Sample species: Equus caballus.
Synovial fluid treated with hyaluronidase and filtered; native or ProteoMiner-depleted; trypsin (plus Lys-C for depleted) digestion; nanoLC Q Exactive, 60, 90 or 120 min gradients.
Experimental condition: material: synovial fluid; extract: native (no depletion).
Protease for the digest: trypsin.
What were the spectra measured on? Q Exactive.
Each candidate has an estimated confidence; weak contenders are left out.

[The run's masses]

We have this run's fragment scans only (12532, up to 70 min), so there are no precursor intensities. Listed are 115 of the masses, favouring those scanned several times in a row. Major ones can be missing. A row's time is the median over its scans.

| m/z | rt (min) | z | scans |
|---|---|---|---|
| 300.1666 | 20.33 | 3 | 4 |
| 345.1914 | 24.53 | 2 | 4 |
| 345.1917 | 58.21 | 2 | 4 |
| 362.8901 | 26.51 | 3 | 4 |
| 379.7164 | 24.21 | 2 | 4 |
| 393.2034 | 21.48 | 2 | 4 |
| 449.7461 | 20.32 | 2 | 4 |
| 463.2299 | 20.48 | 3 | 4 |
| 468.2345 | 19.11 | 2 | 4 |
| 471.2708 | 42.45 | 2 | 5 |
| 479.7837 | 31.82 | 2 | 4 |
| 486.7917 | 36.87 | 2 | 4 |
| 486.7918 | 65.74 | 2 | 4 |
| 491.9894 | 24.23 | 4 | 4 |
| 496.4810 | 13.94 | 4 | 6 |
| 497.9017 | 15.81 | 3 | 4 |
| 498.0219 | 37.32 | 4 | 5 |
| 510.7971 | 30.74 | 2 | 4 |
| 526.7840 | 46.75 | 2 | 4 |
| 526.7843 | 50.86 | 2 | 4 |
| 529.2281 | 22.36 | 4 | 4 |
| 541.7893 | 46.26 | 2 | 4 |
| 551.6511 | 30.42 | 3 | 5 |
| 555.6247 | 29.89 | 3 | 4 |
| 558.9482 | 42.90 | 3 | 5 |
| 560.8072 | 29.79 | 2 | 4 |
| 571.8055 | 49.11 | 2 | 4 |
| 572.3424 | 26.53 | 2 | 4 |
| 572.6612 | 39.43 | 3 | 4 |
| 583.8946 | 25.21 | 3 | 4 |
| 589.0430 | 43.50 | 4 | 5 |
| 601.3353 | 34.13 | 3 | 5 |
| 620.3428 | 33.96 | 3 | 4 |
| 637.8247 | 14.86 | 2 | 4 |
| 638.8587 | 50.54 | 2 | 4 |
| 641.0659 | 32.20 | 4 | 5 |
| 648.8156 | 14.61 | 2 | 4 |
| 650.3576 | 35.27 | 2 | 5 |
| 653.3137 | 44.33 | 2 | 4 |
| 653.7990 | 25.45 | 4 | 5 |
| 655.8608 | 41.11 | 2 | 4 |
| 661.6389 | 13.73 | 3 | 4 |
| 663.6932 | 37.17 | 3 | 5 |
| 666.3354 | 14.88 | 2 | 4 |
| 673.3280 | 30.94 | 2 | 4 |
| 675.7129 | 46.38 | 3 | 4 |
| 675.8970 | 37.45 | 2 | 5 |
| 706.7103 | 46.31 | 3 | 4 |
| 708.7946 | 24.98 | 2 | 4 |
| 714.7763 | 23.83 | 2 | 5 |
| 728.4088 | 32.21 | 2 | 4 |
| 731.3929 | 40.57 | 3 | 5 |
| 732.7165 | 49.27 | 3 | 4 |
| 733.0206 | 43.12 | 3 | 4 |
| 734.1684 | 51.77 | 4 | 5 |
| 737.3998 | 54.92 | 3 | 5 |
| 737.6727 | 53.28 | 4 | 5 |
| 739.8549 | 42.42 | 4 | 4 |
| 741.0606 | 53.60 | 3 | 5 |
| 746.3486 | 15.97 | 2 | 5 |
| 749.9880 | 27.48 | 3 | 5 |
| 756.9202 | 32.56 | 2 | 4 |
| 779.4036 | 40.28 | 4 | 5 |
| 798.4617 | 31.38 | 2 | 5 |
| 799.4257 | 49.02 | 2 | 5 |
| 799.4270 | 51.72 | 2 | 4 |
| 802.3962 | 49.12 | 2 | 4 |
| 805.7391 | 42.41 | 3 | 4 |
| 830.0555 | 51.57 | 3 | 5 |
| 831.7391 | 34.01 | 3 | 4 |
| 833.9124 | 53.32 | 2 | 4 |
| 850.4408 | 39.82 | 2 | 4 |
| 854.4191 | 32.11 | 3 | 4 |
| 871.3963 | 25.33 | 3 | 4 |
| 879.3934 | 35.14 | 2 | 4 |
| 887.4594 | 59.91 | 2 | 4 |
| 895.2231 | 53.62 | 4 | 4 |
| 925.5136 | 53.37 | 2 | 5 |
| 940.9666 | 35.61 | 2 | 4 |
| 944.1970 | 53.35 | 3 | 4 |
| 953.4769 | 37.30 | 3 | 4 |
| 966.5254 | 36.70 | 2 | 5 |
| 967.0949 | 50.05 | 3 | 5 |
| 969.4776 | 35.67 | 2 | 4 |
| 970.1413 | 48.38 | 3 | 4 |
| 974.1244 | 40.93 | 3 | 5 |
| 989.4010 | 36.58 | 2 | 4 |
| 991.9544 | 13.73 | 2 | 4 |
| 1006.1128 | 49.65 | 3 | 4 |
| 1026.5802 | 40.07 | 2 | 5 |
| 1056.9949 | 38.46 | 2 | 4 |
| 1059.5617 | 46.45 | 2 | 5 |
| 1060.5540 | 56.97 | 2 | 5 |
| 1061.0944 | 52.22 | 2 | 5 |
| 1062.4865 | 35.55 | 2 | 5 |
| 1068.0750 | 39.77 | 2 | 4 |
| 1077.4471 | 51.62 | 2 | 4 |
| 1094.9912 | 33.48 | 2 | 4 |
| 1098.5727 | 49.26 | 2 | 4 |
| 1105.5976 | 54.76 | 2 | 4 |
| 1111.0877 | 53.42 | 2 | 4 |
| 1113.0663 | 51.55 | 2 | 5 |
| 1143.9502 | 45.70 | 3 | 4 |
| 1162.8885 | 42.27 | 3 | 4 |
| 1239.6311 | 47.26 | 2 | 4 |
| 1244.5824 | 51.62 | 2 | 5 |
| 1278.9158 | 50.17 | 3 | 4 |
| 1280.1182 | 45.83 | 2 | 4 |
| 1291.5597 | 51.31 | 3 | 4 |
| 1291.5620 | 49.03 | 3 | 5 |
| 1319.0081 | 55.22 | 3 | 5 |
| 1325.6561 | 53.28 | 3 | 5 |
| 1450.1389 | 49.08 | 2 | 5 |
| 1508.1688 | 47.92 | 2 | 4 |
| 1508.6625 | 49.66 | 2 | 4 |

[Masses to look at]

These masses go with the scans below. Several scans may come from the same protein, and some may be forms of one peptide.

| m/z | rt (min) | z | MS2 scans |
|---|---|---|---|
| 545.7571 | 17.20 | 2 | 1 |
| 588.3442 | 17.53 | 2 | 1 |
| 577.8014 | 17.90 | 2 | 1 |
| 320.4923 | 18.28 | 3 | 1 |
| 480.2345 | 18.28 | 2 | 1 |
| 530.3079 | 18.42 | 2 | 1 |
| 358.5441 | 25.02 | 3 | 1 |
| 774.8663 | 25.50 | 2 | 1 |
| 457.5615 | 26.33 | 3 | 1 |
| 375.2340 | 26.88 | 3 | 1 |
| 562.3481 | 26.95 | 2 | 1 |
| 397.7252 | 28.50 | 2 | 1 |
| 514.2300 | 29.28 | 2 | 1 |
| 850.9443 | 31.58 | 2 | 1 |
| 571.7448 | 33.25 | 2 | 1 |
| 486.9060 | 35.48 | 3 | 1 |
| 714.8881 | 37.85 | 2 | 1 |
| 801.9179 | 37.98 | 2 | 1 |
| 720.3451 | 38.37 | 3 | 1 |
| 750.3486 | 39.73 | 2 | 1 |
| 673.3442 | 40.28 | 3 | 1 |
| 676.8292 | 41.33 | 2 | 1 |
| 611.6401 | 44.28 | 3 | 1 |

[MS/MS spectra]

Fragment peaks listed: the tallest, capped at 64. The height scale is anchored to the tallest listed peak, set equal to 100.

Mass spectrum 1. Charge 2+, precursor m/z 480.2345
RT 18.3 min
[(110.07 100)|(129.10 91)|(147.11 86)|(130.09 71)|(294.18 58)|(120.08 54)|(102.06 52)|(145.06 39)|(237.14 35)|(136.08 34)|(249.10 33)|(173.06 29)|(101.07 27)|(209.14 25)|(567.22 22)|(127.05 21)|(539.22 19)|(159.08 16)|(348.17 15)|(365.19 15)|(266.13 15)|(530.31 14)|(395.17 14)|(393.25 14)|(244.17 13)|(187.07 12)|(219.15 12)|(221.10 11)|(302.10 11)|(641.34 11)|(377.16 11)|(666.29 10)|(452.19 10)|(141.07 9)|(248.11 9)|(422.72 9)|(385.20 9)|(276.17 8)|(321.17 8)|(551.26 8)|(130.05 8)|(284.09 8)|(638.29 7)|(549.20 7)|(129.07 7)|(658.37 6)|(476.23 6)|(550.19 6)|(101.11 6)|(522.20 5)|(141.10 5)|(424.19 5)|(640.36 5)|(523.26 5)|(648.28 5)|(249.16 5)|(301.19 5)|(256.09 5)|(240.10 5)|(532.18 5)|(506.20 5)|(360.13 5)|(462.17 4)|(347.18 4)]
Potential peptides:
- DGEQHVFK (99%)
Source protein: Complement factor B (CFB, A0A3Q2IDD2)
Fragment matches: {"y1": 147.11, "y2": 294.18, "y3": 393.25, "y4": 530.31, "y5": 658.37, "y7++": 422.72, "b2": 173.06, "b3": 302.10, "b5": 567.22, "b6": 666.29, "y1-H2O": 129.10, "y1-NH3": 130.09, "y2-H2O": 276.17, "y5-NH3": 641.34, "y5-NH3++": 321.17, "y6-H2O++": 385.20, "b3-H2O": 284.09, "b5-H2O": 549.20, "b5-NH3": 550.19, "b6-H2O": 648.28, "a2": 145.06, "a5": 539.22, "a6": 638.29, "int. GE-CO": 159.08, "int. GE": 187.07, "int. HV-CO": 209.14, "int. HV": 237.14, "int. QH": 266.13, "int. QHV": 365.19, "int. EQH-H2O": 377.16, "int. EQH": 395.17, "int. GEQH": 452.19, "imm(Q)": 101.07, "imm(K)": 101.11, "imm(E)": 102.06, "imm(H)": 110.07, "imm(F)": 120.08}

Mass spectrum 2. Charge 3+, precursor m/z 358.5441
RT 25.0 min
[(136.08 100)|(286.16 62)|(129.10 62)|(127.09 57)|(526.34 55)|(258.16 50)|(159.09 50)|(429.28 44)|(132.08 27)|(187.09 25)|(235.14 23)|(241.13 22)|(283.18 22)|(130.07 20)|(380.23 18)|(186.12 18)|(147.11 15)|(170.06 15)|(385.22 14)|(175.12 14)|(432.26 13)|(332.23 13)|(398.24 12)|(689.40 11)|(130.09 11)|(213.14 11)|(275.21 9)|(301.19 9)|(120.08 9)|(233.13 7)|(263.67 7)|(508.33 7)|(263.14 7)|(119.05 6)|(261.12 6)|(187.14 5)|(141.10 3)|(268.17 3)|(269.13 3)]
Potential peptides:
- VWVYPPGKK (99%)
Source protein: Hemopexin (HPX, F6X1I8)
Fragment matches: {"y1": 147.11, "y2": 275.21, "y3": 332.23, "y4": 429.28, "y5": 526.34, "y5++": 263.67, "y6": 689.40, "b2": 286.16, "b3": 385.22, "y1-H2O": 129.10, "y1-NH3": 130.09, "a2": 258.16, "int. GK": 186.12, "int. YP-CO": 233.13, "int. VY-CO": 235.14, "int. YP": 261.12, "int. VY": 263.14, "int. PGK": 283.18, "int. PPGK": 380.23, "imm(Y)": 136.08, "imm(W)": 159.09}

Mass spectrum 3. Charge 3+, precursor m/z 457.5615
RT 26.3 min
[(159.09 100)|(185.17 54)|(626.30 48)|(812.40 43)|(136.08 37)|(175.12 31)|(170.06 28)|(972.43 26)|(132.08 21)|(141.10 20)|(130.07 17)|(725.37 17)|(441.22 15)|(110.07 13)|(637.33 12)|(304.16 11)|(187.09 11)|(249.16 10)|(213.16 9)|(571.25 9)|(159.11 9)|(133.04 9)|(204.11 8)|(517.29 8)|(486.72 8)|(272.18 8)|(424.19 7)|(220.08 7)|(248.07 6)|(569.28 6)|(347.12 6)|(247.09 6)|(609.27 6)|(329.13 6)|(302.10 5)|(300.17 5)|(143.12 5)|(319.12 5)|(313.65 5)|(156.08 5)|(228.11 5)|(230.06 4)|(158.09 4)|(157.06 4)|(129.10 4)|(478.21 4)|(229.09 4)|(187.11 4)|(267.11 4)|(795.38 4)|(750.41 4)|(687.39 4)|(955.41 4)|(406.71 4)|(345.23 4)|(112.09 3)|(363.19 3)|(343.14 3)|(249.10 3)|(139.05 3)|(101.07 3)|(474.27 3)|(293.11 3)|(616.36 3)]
Potential peptides:
- VLWC(+57.02)SVGQHER (99%)
Source protein: Transferrin (TF, F6PKE1)
Fragment matches: {"y1": 175.12, "y2": 304.16, "y3": 441.22, "y4": 569.28, "y5": 626.30, "y5++": 313.65, "y6": 725.37, "y6++": 363.19, "y7": 812.40, "y7++": 406.71, "y8": 972.43, "y8++": 486.72, "b2": 213.16, "y1-NH3": 158.09, "y3-NH3": 424.19, "y5-NH3": 609.27, "y7-NH3": 795.38, "y8-NH3": 955.41, "y8-NH3++": 478.21, "y9-NH3++": 571.25, "a2": 185.17, "int. SV-CO": 159.11, "int. SV": 187.11, "int. C(+57.02)S-CO": 220.08, "int. C(+57.02)S-H2O": 230.06, "int. C(+57.02)S": 248.07, "int. HE-H2O": 249.10, "int. HE": 267.11, "int. LW-CO": 272.18, "int. LW": 300.17, "int. WC(+57.02)-CO": 319.12, "int. WC(+57.02)": 347.12, "imm(Q)": 101.07, "imm(H)": 110.07, "imm(R-NH3)": 112.09, "imm(C(cam))": 133.04, "imm(W)": 159.09}
Probable co-eluting peptide: YLYEVAR/2 at m/z 457.24, with y3 345.23, y4 474.27, y5 637.33, y6 750.41

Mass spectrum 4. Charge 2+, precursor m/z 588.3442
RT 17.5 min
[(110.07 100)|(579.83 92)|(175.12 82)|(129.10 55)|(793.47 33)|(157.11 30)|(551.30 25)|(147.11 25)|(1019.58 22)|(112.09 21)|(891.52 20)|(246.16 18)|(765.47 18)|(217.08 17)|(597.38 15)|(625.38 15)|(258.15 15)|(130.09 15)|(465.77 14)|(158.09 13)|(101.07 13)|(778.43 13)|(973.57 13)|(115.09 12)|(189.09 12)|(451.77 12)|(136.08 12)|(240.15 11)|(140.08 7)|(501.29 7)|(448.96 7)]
Potential peptides:
- RQLQVPAHAR (99%)
Source protein: Complement factor B (CFB, A0A3Q2IDD2)
Fragment matches: {"y1": 175.12, "y2": 246.16, "y5": 551.30, "y7": 778.43, "y8": 891.52, "y9": 1019.58, "b5": 625.38, "b7": 793.47, "b8++": 465.77, "b9++": 501.29, "y1-H2O": 157.11, "y1-NH3": 158.09, "a5": 597.38, "a7": 765.47, "p-NH3++": 579.83, "imm(Q)": 101.07, "imm(H)": 110.07, "imm(R-NH3)": 112.09}

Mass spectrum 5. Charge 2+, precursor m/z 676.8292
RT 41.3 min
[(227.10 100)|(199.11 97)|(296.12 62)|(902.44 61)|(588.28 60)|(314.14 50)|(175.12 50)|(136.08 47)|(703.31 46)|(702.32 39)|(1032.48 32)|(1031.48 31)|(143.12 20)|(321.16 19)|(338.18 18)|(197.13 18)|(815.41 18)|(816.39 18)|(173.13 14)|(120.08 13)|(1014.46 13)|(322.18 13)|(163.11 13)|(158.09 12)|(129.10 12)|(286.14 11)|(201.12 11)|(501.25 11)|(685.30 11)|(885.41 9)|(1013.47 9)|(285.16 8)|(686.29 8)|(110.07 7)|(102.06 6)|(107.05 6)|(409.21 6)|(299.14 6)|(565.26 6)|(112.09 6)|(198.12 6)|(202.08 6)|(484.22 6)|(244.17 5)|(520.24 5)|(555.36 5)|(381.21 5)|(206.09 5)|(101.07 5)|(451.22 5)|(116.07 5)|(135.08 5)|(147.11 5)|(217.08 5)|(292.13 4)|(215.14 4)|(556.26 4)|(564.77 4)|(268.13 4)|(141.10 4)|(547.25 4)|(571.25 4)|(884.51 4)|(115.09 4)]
Potential peptides:
- (-17.03)-QLPESLNSYYR (99%)
Source protein: Ceruloplasmin (CP, F6PQ46)
Fragment matches: {"y1": 175.12, "y2": 338.18, "y3": 501.25, "y4": 588.28, "y5": 702.32, "y6": 815.41, "y7": 902.44, "y8": 1031.48, "y9++": 564.77, "b3": 322.18, "b4": 451.22, "y1-NH3": 158.09, "y2-NH3": 321.16, "y3-NH3": 484.22, "y4-NH3": 571.25, "y5-NH3": 685.30, "y7-NH3": 885.41, "y8-H2O": 1013.47, "y8-NH3": 1014.46, "y9-NH3++": 556.26, "b5-H2O": 520.24, "a2": 197.13, "int. SL-CO": 173.13, "int. PE-CO": 199.11, "int. SL": 201.12, "int. NS": 202.08, "int. ES": 217.08, "int. PE": 227.10, "int. PES-H2O": 296.12, "int. PES": 314.14, "imm(Q)": 101.07, "imm(E)": 102.06, "imm(R-NH3)": 112.09, "imm(Y)": 136.08, "y8 M+1": 1032.48}

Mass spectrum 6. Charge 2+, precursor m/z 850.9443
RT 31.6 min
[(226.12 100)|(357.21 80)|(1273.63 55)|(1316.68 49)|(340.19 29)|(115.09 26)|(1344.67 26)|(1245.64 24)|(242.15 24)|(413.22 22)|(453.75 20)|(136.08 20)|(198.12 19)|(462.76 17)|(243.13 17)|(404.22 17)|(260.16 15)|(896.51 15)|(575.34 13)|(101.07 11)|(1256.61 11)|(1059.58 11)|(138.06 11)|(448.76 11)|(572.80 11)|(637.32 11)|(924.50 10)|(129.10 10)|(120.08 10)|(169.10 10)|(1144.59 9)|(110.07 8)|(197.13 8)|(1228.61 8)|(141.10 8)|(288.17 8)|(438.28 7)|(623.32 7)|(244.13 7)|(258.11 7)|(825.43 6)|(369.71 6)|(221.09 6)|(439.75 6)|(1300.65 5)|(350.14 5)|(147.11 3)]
Potential peptides:
- RPAIHYSVYGEAPQI (99%)
Source protein: SMB domain-containing protein (F6VTD3)
Fragment matches: {"y2": 260.16, "y3": 357.21, "b4": 438.28, "b5": 575.34, "b7": 825.43, "b7++": 413.22, "b8": 924.50, "b8++": 462.76, "b10": 1144.59, "b10++": 572.80, "b11": 1273.63, "b11++": 637.32, "b12": 1344.67, "y2-H2O": 242.15, "y2-NH3": 243.13, "y3-NH3": 340.19, "b7-H2O++": 404.22, "b8-H2O++": 453.75, "b11-NH3": 1256.61, "a8": 896.51, "a11": 1245.64, "a12": 1316.68, "int. PA-CO": 141.10, "int. PA": 169.10, "int. PQ-CO": 198.12, "int. YG": 221.09, "int. PQ": 226.12, "int. GEA": 258.11, "int. YGE": 350.14, "imm(Q)": 101.07, "imm(H)": 110.07, "imm(Y)": 136.08}

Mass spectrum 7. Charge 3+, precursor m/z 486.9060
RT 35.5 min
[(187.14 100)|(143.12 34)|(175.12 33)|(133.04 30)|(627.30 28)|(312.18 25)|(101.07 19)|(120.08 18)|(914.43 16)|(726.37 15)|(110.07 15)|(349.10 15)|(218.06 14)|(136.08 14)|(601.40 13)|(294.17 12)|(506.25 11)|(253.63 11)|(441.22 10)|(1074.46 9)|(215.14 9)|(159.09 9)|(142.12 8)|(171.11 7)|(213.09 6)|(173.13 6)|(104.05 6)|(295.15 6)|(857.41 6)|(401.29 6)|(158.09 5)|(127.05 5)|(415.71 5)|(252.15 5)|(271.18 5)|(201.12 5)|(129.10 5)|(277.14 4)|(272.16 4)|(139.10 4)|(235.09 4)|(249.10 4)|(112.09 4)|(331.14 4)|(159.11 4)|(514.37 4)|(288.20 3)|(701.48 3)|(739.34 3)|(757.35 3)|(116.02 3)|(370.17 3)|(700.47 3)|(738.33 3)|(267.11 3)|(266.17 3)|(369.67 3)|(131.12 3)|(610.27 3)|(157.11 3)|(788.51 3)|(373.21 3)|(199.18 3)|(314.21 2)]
Potential peptides:
- TLGLC(+57.02)GMVWEHR (99%)
Source protein: Complement factor B (CFB, A0A3Q2IDD2)
Fragment matches: {"y1": 175.12, "y2": 312.18, "y3": 441.22, "y4": 627.30, "y5": 726.37, "y6": 857.41, "y7": 914.43, "y8": 1074.46, "b2": 215.14, "b3": 272.16, "y1-H2O": 157.11, "y1-NH3": 158.09, "y2-NH3": 295.15, "y4-NH3": 610.27, "a2": 187.14, "int. LG-CO": 143.12, "int. LG": 171.11, "int. C(+57.02)G": 218.06, "int. EH-H2O": 249.10, "int. EH": 267.11, "int. GLC(+57.02)": 331.14, "int. C(+57.02)GM": 349.10, "imm(M)": 104.05, "imm(H)": 110.07, "imm(R-NH3)": 112.09, "imm(C(cam))": 133.04, "imm(W)": 159.09}
Probable co-eluting peptide: RHPDYSVSLLLR/3 at m/z 485.94, with y2 288.20, b2 294.17, y3 401.29, b4 506.25, y4 514.37, y5 601.40, y6 700.47

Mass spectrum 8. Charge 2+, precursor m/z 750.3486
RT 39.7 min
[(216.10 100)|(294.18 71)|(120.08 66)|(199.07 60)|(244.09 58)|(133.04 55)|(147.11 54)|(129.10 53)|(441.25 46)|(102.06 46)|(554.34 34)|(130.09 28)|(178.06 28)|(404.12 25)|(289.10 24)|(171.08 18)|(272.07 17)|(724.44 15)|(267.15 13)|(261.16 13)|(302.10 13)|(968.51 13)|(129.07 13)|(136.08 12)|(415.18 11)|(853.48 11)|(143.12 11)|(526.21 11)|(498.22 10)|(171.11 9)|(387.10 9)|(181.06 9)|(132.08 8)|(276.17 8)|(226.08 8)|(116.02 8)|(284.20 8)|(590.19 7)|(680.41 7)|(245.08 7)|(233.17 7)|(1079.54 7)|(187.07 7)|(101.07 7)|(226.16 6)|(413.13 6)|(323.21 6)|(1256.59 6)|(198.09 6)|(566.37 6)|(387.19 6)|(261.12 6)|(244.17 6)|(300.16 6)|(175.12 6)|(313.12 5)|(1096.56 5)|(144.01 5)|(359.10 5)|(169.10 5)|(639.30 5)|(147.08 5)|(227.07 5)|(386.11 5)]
Potential peptides:
- GE(+57.02)C(+57.02)QDEGILFFK (35%)
- (+57.02)-GEC(+57.02)QDEGILFFK (30%)
The site of the modification is ambiguous.
Source protein: Hemopexin (HPX, F6X1I8), if the peptide is right
Fragment matches (first sequence): {"y1": 147.11, "y2": 294.18, "y3": 441.25, "y4": 554.34, "y6": 724.44, "y7": 853.48, "y8": 968.51, "y9": 1096.56, "y10": 1256.59, "b2": 244.09, "b3": 404.12, "y1-H2O": 129.10, "y1-NH3": 130.09, "y2-H2O": 276.17, "y9-NH3": 1079.54, "b2-H2O": 226.08, "b3-H2O": 386.11, "a2": 216.10, "int. GI-CO": 143.12, "int. GI": 171.11, "int. EG": 187.07, "int. DE-H2O": 227.07, "int. LF-CO": 233.17, "int. DE": 245.08, "int. LF": 261.16, "int. GIL": 284.20, "int. C(+57.02)Q": 289.10, "int. EGI": 300.16, "int. DEG": 302.10, "int. DEGI": 415.18, "int. E(+57.02)C(+57.02)QD": 590.19, "imm(Q)": 101.07, "imm(E)": 102.06, "imm(F)": 120.08, "imm(C(cam))": 133.04}

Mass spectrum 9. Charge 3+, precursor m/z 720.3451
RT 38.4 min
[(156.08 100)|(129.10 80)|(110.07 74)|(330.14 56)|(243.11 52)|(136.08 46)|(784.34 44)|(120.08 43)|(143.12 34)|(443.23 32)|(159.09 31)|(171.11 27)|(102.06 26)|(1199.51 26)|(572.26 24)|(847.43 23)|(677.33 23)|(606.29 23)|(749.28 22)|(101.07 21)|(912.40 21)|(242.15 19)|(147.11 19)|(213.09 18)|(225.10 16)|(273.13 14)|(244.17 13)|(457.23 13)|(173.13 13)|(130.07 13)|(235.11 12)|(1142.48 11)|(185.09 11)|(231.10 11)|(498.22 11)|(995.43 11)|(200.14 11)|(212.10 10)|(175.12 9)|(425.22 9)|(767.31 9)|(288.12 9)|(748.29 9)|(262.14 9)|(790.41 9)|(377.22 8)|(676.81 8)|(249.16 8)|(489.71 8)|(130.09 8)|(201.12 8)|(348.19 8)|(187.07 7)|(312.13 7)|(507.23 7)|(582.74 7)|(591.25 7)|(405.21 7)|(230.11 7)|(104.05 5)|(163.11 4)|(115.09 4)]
Potential peptides:
- NWRDPDQTEGLGLAYLSSH (99%)
Source protein: Gelsolin (GSN, Q28372)
Fragment matches: {"y1": 156.08, "y2": 243.11, "y3": 330.14, "y4": 443.23, "y5": 606.29, "y6": 677.33, "y7": 790.41, "y8": 847.43, "b3": 457.23, "b4": 572.26, "b6": 784.34, "b7": 912.40, "b8++": 507.23, "b9": 1142.48, "b10": 1199.51, "y2-H2O": 225.10, "y3-H2O": 312.13, "y4-H2O": 425.22, "b6-NH3": 767.31, "b8-H2O": 995.43, "b8-H2O++": 498.22, "b10-H2O++": 591.25, "a2": 273.13, "int. GL-CO": 143.12, "int. GL": 171.11, "int. LS-CO": 173.13, "int. DP-CO": 185.09, "int. EG": 187.07, "int. LS": 201.12, "int. QT-H2O": 212.10, "int. DP": 213.09, "int. QT": 230.11, "int. TE": 231.10, "int. AY": 235.11, "int. GLA": 242.15, "int. TEG": 288.12, "int. LAY": 348.19, "int. GLAY": 405.21, "imm(Q)": 101.07, "imm(E)": 102.06, "imm(H)": 110.07, "imm(Y)": 136.08, "imm(W)": 159.09}

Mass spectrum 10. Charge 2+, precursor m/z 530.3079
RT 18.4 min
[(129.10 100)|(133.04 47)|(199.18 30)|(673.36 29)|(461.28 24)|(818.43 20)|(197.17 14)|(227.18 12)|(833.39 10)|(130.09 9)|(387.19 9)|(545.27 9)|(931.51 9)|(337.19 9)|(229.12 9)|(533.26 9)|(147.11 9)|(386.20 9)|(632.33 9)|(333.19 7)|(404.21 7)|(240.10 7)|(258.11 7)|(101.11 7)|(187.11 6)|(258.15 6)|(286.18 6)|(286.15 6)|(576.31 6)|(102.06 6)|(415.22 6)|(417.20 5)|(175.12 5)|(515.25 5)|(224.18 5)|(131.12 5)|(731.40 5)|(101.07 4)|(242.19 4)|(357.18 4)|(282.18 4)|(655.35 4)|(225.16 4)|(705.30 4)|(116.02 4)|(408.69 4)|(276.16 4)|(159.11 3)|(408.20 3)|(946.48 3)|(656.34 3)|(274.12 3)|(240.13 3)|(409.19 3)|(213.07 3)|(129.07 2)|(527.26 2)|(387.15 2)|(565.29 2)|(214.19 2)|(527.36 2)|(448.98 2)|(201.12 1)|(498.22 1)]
Potential peptides:
- KLSVVEQEK (99%)
Source protein: phosphopyruvate hydratase (ENO1, A0A3Q2IEM4)
Fragment matches: {"y1": 147.11, "y2": 276.16, "y3": 404.21, "y4": 533.26, "y5": 632.33, "y6": 731.40, "y7": 818.43, "y8": 931.51, "b2": 242.19, "b5": 527.36, "y1-H2O": 129.10, "y1-NH3": 130.09, "y2-H2O": 258.15, "y3-H2O": 386.20, "y3-NH3": 387.19, "y4-H2O": 515.25, "b2-H2O": 224.18, "b2-NH3": 225.16, "a1": 101.11, "a2": 214.19, "int. SVV": 286.18, "int. VEQ": 357.18, "int. EQE": 387.15, "int. SVVE": 415.22, "imm(Q)": 101.07, "imm(E)": 102.06}

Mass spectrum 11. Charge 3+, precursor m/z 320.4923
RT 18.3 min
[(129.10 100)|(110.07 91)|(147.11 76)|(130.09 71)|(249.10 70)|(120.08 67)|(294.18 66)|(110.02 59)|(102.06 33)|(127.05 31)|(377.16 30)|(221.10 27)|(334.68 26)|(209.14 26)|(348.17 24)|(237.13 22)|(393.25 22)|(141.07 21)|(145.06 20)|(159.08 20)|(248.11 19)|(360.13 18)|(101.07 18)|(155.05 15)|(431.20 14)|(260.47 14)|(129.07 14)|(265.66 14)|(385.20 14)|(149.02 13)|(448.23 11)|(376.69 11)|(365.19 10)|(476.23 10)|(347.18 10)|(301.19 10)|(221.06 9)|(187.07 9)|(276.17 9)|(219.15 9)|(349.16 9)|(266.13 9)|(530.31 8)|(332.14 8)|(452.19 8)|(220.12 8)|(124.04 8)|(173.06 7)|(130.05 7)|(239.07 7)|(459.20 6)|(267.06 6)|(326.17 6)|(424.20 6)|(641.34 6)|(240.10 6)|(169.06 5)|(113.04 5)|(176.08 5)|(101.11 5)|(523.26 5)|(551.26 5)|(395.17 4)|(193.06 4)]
The same neutral mass as scan 1, in a different charge state and at about the same time. Shared peaks include that scan's b2, y1, y2, y3 and y4.
Potential peptides:
- DGEQHVFK (99%)
Source protein: Complement factor B (CFB, A0A3Q2IDD2)
Fragment matches: {"y1": 147.11, "y2": 294.18, "y3": 393.25, "y4": 530.31, "y4++": 265.66, "b2": 173.06, "y1-H2O": 129.10, "y1-NH3": 130.09, "y2-H2O": 276.17, "y5-NH3": 641.34, "y6-H2O++": 385.20, "b2-H2O": 155.05, "a2": 145.06, "int. QHV": 365.19, "int. EQH-H2O": 377.16, "int. EQH": 395.17, "int. GEQH": 452.19, "imm(Q)": 101.07, "imm(K)": 101.11, "imm(E)": 102.06, "imm(H)": 110.07, "imm(F)": 120.08}

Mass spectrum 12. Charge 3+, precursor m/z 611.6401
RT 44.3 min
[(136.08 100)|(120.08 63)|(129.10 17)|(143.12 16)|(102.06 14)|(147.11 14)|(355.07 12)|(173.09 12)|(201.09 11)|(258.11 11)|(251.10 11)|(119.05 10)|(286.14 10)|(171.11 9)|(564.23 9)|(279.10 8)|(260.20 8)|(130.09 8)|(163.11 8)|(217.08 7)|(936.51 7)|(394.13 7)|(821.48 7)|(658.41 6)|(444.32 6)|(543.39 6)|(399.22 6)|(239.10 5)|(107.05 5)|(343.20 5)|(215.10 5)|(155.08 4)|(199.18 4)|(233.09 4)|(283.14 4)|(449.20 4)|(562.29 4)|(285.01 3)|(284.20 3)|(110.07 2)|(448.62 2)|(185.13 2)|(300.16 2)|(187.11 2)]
Potential peptides:
- AEGISEFYDYDVALIK (99%)
Source protein: Complement factor B (CFB, A0A3Q2IDD2)
Fragment matches: {"y1": 147.11, "y2": 260.20, "y4": 444.32, "y5": 543.39, "y6": 658.41, "y7": 821.48, "y8": 936.51, "b2": 201.09, "b3": 258.11, "y1-H2O": 129.10, "y1-NH3": 130.09, "a2": 173.09, "int. GI-CO": 143.12, "int. GI": 171.11, "int. AL": 185.13, "int. DV-CO": 187.11, "int. DV": 215.10, "int. SE": 217.08, "int. YD-CO": 251.10, "int. YD": 279.10, "int. VAL": 284.20, "int. DVA": 286.14, "int. EGI": 300.16, "int. DYD": 394.13, "int. DVAL": 399.22, "int. YDVA": 449.20, "imm(E)": 102.06, "imm(F)": 120.08, "imm(Y)": 136.08}

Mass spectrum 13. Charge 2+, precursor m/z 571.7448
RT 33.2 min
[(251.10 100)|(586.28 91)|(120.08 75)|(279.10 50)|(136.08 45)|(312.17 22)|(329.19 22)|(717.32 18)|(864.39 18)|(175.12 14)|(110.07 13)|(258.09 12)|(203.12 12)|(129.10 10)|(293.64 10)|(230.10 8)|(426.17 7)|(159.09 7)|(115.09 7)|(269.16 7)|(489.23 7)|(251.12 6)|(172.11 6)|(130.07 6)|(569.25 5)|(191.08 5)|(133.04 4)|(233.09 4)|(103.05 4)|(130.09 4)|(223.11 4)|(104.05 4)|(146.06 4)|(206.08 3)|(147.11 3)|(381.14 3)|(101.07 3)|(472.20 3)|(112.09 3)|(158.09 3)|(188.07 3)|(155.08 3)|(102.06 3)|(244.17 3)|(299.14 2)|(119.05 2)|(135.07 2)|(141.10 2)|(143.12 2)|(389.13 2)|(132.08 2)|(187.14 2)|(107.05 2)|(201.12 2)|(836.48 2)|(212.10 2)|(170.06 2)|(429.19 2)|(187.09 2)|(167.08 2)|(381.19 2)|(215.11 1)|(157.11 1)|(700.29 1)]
Potential peptides:
- DYFMPC(+57.02)PGR (99%)
Source protein: Hemopexin (HPX, F6X1I8)
Fragment matches: {"y1": 175.12, "y3": 329.19, "y4": 489.23, "y5": 586.28, "y5++": 293.64, "y6": 717.32, "y7": 864.39, "b2": 279.10, "b3": 426.17, "y1-H2O": 157.11, "y1-NH3": 158.09, "y2-NH3": 215.11, "y3-NH3": 312.17, "y4-NH3": 472.20, "y5-NH3": 569.25, "y6-NH3": 700.29, "a2": 251.10, "int. PG": 155.08, "int. PC(+57.02)-CO": 230.10, "int. PC(+57.02)": 258.09, "int. MPC(+57.02)": 389.13, "imm(M)": 104.05, "imm(R-NH3)": 112.09, "imm(F)": 120.08, "imm(C(cam))": 133.04, "imm(Y)": 136.08}

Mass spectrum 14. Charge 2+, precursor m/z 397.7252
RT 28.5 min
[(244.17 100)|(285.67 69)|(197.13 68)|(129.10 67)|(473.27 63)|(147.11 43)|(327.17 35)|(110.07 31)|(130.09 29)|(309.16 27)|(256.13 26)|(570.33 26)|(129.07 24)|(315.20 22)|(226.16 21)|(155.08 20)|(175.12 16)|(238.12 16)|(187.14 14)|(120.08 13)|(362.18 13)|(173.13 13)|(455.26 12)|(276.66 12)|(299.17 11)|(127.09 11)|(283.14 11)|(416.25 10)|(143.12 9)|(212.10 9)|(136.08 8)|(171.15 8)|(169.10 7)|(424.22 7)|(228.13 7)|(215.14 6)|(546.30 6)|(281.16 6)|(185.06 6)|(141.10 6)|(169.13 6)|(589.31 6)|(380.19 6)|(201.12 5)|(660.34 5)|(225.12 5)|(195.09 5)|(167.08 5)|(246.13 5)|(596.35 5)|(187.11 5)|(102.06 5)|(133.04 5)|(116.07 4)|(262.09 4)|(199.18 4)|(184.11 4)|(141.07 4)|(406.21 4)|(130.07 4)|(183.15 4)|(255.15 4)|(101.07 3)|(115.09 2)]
Potential peptides:
- (-17.03)-QIPGTAPK (99%)
Source protein: Immmunoglobulin lambda light chain variable region (IGL, A0A0A1E6K4)
Fragment matches: {"y1": 147.11, "y2": 244.17, "y3": 315.20, "y4": 416.25, "y5": 473.27, "y6": 570.33, "y6++": 285.67, "b2": 225.12, "y1-H2O": 129.10, "y1-NH3": 130.09, "y2-H2O": 226.16, "y5-H2O": 455.26, "y5-H2O++": 228.13, "y6-H2O++": 276.66, "a2": 197.13, "int. PG-CO": 127.09, "int. AP-CO": 141.10, "int. PG": 155.08, "int. AP": 169.10, "int. PGT-H2O": 238.12, "int. PGT": 256.13, "int. PGTA": 327.17, "int. PGTAP": 424.22, "imm(Q)": 101.07}

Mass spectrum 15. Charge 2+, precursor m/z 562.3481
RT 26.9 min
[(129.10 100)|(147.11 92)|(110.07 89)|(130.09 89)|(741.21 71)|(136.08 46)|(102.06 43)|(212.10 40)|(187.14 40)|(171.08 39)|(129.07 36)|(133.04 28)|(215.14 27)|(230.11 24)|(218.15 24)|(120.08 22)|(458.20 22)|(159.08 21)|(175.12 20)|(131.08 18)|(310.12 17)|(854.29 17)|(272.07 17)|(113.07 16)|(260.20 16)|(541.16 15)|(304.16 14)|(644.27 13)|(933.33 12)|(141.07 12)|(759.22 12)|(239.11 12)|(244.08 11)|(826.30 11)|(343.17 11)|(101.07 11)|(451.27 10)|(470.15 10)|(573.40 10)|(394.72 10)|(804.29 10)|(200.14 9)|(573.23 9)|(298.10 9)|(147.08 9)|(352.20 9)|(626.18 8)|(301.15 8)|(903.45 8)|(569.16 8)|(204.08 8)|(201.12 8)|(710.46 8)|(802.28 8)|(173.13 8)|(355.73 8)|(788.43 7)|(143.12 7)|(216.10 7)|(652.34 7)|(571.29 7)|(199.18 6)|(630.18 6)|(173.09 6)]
Potential peptides:
- ASAALHTLVLK (99%)
Source protein: Leucine rich alpha-2-glycoprotein 1 (LRG1, A0A9L0T558)
Fragment matches: {"y1": 147.11, "y2": 260.20, "y5": 573.40, "y6": 710.46, "y6++": 355.73, "b2": 159.08, "b3": 230.11, "b4": 301.15, "b7": 652.34, "y1-H2O": 129.10, "y1-NH3": 130.09, "b2-H2O": 141.07, "b3-H2O": 212.10, "a2": 131.08, "int. LHT": 352.20, "int. HTLV": 451.27, "imm(H)": 110.07}

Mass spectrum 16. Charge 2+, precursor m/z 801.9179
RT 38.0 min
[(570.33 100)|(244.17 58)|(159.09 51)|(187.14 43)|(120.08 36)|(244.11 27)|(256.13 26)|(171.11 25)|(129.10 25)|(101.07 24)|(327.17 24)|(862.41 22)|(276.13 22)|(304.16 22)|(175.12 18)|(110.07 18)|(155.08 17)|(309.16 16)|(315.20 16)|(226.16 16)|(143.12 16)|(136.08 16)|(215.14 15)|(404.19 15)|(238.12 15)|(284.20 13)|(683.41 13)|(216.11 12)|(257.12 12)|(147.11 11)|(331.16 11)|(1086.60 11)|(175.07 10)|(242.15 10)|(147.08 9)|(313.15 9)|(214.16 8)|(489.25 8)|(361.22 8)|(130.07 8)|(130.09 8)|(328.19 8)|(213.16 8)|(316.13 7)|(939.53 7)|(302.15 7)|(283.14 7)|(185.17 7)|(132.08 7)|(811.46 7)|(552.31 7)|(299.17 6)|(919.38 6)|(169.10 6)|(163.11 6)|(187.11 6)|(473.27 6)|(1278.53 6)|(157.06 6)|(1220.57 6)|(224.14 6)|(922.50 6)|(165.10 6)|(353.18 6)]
Relative to scan 14, the neutral mass is about 808.39 Da heavier. Shared peaks include scan 14's y1, y2, y3, y5 and y6.
Potential peptides:
- SSVGWFQQIPGTAPK (99%)
Source protein: Immmunoglobulin lambda light chain variable region (IGL, A0A0A1E6K4)
Fragment matches: {"y1": 147.11, "y2": 244.17, "y3": 315.20, "y5": 473.27, "y6": 570.33, "y7": 683.41, "y8": 811.46, "y9": 939.53, "y10": 1086.60, "b2": 175.07, "b4": 331.16, "y1-H2O": 129.10, "y1-NH3": 130.09, "y2-H2O": 226.16, "y6-H2O": 552.31, "y9-NH3": 922.50, "b2-H2O": 157.06, "b3-H2O": 256.13, "b4-H2O": 313.15, "a2": 147.08, "int. PG": 155.08, "int. AP": 169.10, "int. SV": 187.11, "int. QI-CO": 214.16, "int. GW-CO": 216.11, "int. QI": 242.15, "int. GW": 244.11, "int. QQ": 257.12, "int. FQ": 276.13, "int. PGTA": 327.17, "int. FQQ": 404.19, "imm(Q)": 101.07, "imm(F)": 120.08, "imm(W)": 159.09}

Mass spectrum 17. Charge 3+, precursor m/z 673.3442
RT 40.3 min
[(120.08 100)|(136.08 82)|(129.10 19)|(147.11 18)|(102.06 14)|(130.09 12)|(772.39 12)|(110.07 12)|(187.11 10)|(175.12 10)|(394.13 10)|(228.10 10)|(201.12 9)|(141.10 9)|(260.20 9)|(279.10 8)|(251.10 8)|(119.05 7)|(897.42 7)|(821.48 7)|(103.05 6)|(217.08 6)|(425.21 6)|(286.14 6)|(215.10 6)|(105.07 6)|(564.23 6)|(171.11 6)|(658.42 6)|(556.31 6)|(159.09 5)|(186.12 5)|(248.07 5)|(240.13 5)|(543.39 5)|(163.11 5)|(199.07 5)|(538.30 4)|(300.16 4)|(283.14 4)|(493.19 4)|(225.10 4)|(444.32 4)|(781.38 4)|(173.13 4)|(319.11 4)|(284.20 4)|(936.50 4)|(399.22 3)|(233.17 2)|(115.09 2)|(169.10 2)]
Against scan 12, the neutral mass is about 185.11 Da heavier. Shared peaks include that scan's y1, y2, y4, y5, y6, y7 and y8.
Potential peptides:
- (+57.02)-KAEGISEFYDYDVALIK (85%)
Source protein: Complement factor B (CFB, A0A3Q2IDD2)
Fragment matches: {"y1": 147.11, "y2": 260.20, "y4": 444.32, "y5": 543.39, "y6": 658.42, "y7": 821.48, "y8": 936.50, "b1": 186.12, "b5": 556.31, "b7": 772.39, "y1-H2O": 129.10, "y1-NH3": 130.09, "b2-NH3": 240.13, "b4-H2O": 425.21, "b5-H2O": 538.30, "int. GI": 171.11, "int. IS-CO": 173.13, "int. DV-CO": 187.11, "int. SE-H2O": 199.07, "int. IS": 201.12, "int. DV": 215.10, "int. SE": 217.08, "int. YD-CO": 251.10, "int. YD": 279.10, "int. VAL": 284.20, "int. DVA": 286.14, "int. EGI": 300.16, "int. DYD": 394.13, "int. DVAL": 399.22, "int. DYDV": 493.19, "imm(E)": 102.06, "imm(F)": 120.08, "imm(Y)": 136.08}

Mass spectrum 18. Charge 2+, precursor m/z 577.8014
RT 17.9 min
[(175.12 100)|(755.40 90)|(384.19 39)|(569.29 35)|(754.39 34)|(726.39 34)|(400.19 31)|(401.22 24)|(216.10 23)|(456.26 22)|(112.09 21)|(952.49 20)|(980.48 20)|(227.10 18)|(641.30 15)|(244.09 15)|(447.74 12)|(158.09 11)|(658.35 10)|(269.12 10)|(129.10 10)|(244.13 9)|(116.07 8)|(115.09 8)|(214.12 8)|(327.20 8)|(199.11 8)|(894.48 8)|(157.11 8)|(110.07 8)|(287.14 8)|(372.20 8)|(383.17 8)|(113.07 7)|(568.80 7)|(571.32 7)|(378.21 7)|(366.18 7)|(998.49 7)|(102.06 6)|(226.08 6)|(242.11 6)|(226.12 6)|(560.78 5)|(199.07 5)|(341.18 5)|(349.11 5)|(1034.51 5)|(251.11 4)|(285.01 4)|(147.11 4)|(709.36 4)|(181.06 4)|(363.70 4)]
Potential peptides:
- NERPSGIPER (99%)
Source protein: a variant or close relative of Immmunoglobulin lambda light chain variable region (IGL, A0A0A1E6K4)
Fragment matches: {"y1": 175.12, "y3": 401.22, "y5": 571.32, "y6": 658.35, "y7": 755.40, "y7++": 378.21, "y8++": 456.26, "b2": 244.09, "b3": 400.19, "b6": 641.30, "b7": 754.39, "b9": 980.48, "y1-H2O": 157.11, "y1-NH3": 158.09, "y2-NH3": 287.14, "y3-NH3": 384.19, "y8-NH3": 894.48, "y8-NH3++": 447.74, "b2-H2O": 226.08, "b3-NH3": 383.17, "a2": 216.10, "a3": 372.20, "a7": 726.39, "a9": 952.49, "p-H2O++": 568.80, "p-NH3++": 569.29, "int. PE-CO": 199.11, "int. PE": 227.10, "int. PSG": 242.11, "imm(E)": 102.06, "imm(R-NH3)": 112.09}

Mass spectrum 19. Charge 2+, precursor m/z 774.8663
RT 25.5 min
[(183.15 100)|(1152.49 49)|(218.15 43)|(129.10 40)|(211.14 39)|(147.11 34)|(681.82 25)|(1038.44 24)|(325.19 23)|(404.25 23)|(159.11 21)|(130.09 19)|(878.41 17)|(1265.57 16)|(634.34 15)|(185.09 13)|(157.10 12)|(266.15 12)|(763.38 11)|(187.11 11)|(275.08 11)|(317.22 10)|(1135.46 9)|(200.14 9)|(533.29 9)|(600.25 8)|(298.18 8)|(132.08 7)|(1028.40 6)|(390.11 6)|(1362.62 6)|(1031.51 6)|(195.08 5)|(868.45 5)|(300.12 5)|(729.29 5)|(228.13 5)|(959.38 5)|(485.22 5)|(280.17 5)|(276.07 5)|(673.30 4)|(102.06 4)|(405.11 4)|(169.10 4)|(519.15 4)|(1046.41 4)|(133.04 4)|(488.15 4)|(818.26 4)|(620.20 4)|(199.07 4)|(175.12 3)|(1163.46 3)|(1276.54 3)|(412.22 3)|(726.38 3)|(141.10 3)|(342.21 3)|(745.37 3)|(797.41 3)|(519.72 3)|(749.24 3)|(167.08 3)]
Potential peptides:
- VSPLNC(+57.02)DETESVAK (99%)
Source protein: Histidine-rich glycoprotein (hrg, A0A915VF08)
Fragment matches: {"y1": 147.11, "y2": 218.15, "y3": 317.22, "y4": 404.25, "y5": 533.29, "y6": 634.34, "y7": 763.38, "y8": 878.41, "y9": 1038.44, "y9++": 519.72, "y10": 1152.49, "y11": 1265.57, "y12": 1362.62, "y12++": 681.82, "b2": 187.11, "y1-H2O": 129.10, "y1-NH3": 130.09, "y2-H2O": 200.14, "y7-H2O": 745.37, "y10-NH3": 1135.46, "y12-NH3++": 673.30, "b2-H2O": 169.10, "b3-H2O": 266.15, "a2": 159.11, "int. SP-CO": 157.10, "int. SP-H2O": 167.08, "int. PL-CO": 183.15, "int. SP": 185.09, "int. PL": 211.14, "int. LN": 228.13, "int. NC(+57.02)": 275.08, "int. C(+57.02)D": 276.07, "int. SPL-H2O": 280.17, "int. SPL": 298.18, "int. PLN": 325.19, "int. NC(+57.02)D": 390.11, "int. C(+57.02)DE": 405.11, "int. SPLN": 412.22, "int. PLNC(+57.02)": 485.22, "int. NC(+57.02)DE": 519.15, "int. PLNC(+57.02)D": 600.25, "int. PLNC(+57.02)DE": 729.29, "imm(E)": 102.06, "imm(C(cam))": 133.04}

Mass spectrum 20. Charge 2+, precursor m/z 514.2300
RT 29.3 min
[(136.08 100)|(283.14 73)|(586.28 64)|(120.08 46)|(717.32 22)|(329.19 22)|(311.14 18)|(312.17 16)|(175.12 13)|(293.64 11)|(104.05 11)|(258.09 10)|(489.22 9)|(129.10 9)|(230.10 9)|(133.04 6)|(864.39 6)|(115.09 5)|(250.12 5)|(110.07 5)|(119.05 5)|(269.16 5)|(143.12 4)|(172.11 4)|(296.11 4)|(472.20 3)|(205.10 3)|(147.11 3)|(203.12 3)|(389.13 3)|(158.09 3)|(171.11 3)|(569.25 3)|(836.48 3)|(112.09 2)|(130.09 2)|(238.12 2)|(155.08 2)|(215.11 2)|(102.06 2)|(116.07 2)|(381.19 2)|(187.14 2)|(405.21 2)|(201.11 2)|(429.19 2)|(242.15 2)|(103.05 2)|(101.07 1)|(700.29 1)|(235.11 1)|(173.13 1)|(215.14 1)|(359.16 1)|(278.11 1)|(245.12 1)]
Relative to scan 13, this peptide measures about 115.03 Da lighter. The peaks in common include that scan's y1, y3, y4, y5, y5++, y6 and y7. Shifted by that mass: scan 13's b3 to 311.14 (b2 here).
Potential peptides:
- YFMPC(+57.02)PGR (99%)
Source protein: Hemopexin (HPX, F6X1I8)
Fragment matches: {"y1": 175.12, "y3": 329.19, "y4": 489.22, "y4++": 245.12, "y5": 586.28, "y5++": 293.64, "y6": 717.32, "y6++": 359.16, "y7": 864.39, "b2": 311.14, "y1-NH3": 158.09, "y2-NH3": 215.11, "y3-NH3": 312.17, "y4-NH3": 472.20, "y5-NH3": 569.25, "y6-NH3": 700.29, "a2": 283.14, "int. PG": 155.08, "int. PC(+57.02)-CO": 230.10, "int. PC(+57.02)": 258.09, "int. MPC(+57.02)": 389.13, "imm(M)": 104.05, "imm(R-NH3)": 112.09, "imm(F)": 120.08, "imm(C(cam))": 133.04, "imm(Y)": 136.08}

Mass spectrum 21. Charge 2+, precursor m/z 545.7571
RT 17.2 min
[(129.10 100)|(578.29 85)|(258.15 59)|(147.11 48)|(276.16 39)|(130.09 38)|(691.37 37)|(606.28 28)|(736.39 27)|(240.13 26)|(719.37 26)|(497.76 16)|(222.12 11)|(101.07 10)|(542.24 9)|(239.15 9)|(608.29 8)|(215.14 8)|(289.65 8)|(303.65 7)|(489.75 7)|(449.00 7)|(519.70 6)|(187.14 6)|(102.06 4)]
Potential peptides: no confident match

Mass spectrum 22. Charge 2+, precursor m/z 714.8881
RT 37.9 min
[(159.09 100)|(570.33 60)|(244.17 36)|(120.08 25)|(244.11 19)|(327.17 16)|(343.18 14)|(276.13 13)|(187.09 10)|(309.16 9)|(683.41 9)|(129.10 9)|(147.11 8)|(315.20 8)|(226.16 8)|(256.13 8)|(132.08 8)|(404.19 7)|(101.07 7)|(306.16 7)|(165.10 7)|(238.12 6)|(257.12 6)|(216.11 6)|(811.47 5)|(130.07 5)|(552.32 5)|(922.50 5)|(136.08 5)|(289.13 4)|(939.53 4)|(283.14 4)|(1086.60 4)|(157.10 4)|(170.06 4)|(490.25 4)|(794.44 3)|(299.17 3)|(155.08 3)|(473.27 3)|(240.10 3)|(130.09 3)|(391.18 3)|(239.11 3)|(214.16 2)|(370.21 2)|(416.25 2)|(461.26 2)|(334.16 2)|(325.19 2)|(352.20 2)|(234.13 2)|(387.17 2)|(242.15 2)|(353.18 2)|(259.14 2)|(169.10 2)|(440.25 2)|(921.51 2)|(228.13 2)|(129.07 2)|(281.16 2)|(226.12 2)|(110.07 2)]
Compared with scan 16, this peptide measures about 174.06 Da lighter. Recurring here: that scan's y2, y3, y5, y6, y7, y8, y9 and y10. Shifted by that mass: that scan's b4 to 157.10 (b2 here).
Potential peptides:
- VGWFQQIPGTAPK (99%)
Source protein: Immmunoglobulin lambda light chain variable region (IGL, A0A0A1E6K4)
Fragment matches: {"y1": 147.11, "y2": 244.17, "y3": 315.20, "y4": 416.25, "y5": 473.27, "y6": 570.33, "y7": 683.41, "y8": 811.47, "y9": 939.53, "y10": 1086.60, "b2": 157.10, "b3": 343.18, "b4": 490.25, "y1-NH3": 130.09, "y2-H2O": 226.16, "y6-H2O": 552.32, "y8-NH3": 794.44, "y9-H2O": 921.51, "y9-NH3": 922.50, "y9-H2O++": 461.26, "a2": 129.10, "int. PG": 155.08, "int. AP": 169.10, "int. QI-CO": 214.16, "int. GW-CO": 216.11, "int. PGT-H2O": 238.12, "int. QI": 242.15, "int. GW": 244.11, "int. PGT": 256.13, "int. QQ": 257.12, "int. FQ": 276.13, "int. WF-CO": 306.16, "int. PGTA": 327.17, "int. WF": 334.16, "int. QQI": 370.21, "int. GWF": 391.18, "int. FQQ": 404.19, "imm(Q)": 101.07, "imm(F)": 120.08, "imm(W)": 159.09}

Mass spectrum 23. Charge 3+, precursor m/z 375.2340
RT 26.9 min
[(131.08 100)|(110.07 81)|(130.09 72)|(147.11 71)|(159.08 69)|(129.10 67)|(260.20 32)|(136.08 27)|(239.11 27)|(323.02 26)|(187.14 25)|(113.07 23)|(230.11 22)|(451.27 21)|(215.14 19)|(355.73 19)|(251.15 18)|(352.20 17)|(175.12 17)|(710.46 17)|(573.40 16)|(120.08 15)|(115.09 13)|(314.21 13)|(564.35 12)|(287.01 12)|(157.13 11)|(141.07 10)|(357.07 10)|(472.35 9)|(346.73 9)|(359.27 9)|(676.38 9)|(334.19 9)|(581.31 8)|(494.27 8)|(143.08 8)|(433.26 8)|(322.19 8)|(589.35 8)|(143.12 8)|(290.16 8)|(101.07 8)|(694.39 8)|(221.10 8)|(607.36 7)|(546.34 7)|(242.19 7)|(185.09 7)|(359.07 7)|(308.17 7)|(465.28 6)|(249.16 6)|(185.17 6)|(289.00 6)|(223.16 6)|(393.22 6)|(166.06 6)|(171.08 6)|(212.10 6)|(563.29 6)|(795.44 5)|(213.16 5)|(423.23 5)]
Same neutral mass as scan 15, at another charge and at about the same time. The peaks in common include that scan's b2, b3, y1, y2, y5, y6 and y6++.
Potential peptides:
- ASAALHTLVLK (99%)
Source protein: Leucine rich alpha-2-glycoprotein 1 (LRG1, A0A9L0T558)
Fragment matches: {"y1": 147.11, "y2": 260.20, "y3": 359.27, "y4": 472.35, "y5": 573.40, "y6": 710.46, "y6++": 355.73, "b2": 159.08, "b3": 230.11, "y1-H2O": 129.10, "y1-NH3": 130.09, "y2-H2O": 242.19, "y6-H2O++": 346.73, "b2-H2O": 141.07, "b3-H2O": 212.10, "a2": 131.08, "int. AA-CO": 115.09, "int. AA": 143.08, "int. LV-CO": 185.17, "int. TL-CO": 187.14, "int. LV": 213.16, "int. TL": 215.14, "int. HT-H2O": 221.10, "int. LH-CO": 223.16, "int. HT": 239.11, "int. LH": 251.15, "int. TLV": 314.21, "int. ALH": 322.19, "int. LHT-H2O": 334.19, "int. LHT": 352.20, "int. AALH": 393.22, "int. ALHT": 423.23, "int. HTLV": 451.27, "int. LHTL": 465.28, "imm(H)": 110.07}

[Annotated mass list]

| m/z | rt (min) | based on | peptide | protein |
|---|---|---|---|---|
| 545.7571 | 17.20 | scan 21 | not assigned | - |
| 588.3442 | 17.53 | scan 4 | RQLQVPAHAR | CFB |
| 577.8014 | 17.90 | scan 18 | NERPSGIPER | a variant or close relative of IGL |
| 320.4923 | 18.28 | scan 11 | DGEQHVFK | CFB |
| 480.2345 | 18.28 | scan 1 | DGEQHVFK | CFB |
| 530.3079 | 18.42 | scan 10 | KLSVVEQEK | ENO1 |
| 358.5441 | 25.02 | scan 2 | VWVYPPGKK | HPX |
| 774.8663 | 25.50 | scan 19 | VSPLNC(+57.02)DETESVAK | hrg |
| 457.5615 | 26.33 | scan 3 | VLWC(+57.02)SVGQHER | Transferrin (F6PKE1) |
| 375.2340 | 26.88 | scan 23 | ASAALHTLVLK | LRG1 |
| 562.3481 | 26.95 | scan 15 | ASAALHTLVLK | LRG1 |
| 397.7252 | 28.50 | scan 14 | (-17.03)-QIPGTAPK | IGL |
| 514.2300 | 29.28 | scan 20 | YFMPC(+57.02)PGR | HPX |
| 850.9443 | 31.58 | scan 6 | RPAIHYSVYGEAPQI | SMB domain-containing protein (F6VTD3) |
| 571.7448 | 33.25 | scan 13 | DYFMPC(+57.02)PGR | HPX |
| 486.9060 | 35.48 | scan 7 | TLGLC(+57.02)GMVWEHR | CFB |
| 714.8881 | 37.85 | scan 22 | VGWFQQIPGTAPK | IGL |
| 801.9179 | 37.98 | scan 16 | SSVGWFQQIPGTAPK | IGL |
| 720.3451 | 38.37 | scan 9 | NWRDPDQTEGLGLAYLSSH | GSN |
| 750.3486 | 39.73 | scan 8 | GE(+57.02)C(+57.02)QDEGILFFK (only a guess) | HPX, if the peptide is right |
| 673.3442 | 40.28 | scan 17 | (+57.02)-KAEGISEFYDYDVALIK | CFB |
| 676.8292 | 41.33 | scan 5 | (-17.03)-QLPESLNSYYR | Ceruloplasmin (F6PQ46) |
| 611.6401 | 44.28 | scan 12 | AEGISEFYDYDVALIK | CFB |

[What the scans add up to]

- Scans 1, 4, 7, 11, 12 and 17: 5 peptides of Complement factor B (CFB, A0A3Q2IDD2). These scans cover residues 447-454, 474-485, 565-581 and 734-743 of its 768 residues.
- Scans 2, 13 and 20: 3 peptides of Hemopexin (HPX, F6X1I8). These scans cover residues 118-126 and 228-236 of its 462 residues. Scan 8 may belong here too.
- Scans 14, 16, 18 and 22: 4 peptides of Immmunoglobulin lambda light chain variable region (IGL, A0A0A1E6K4) or of its close relatives.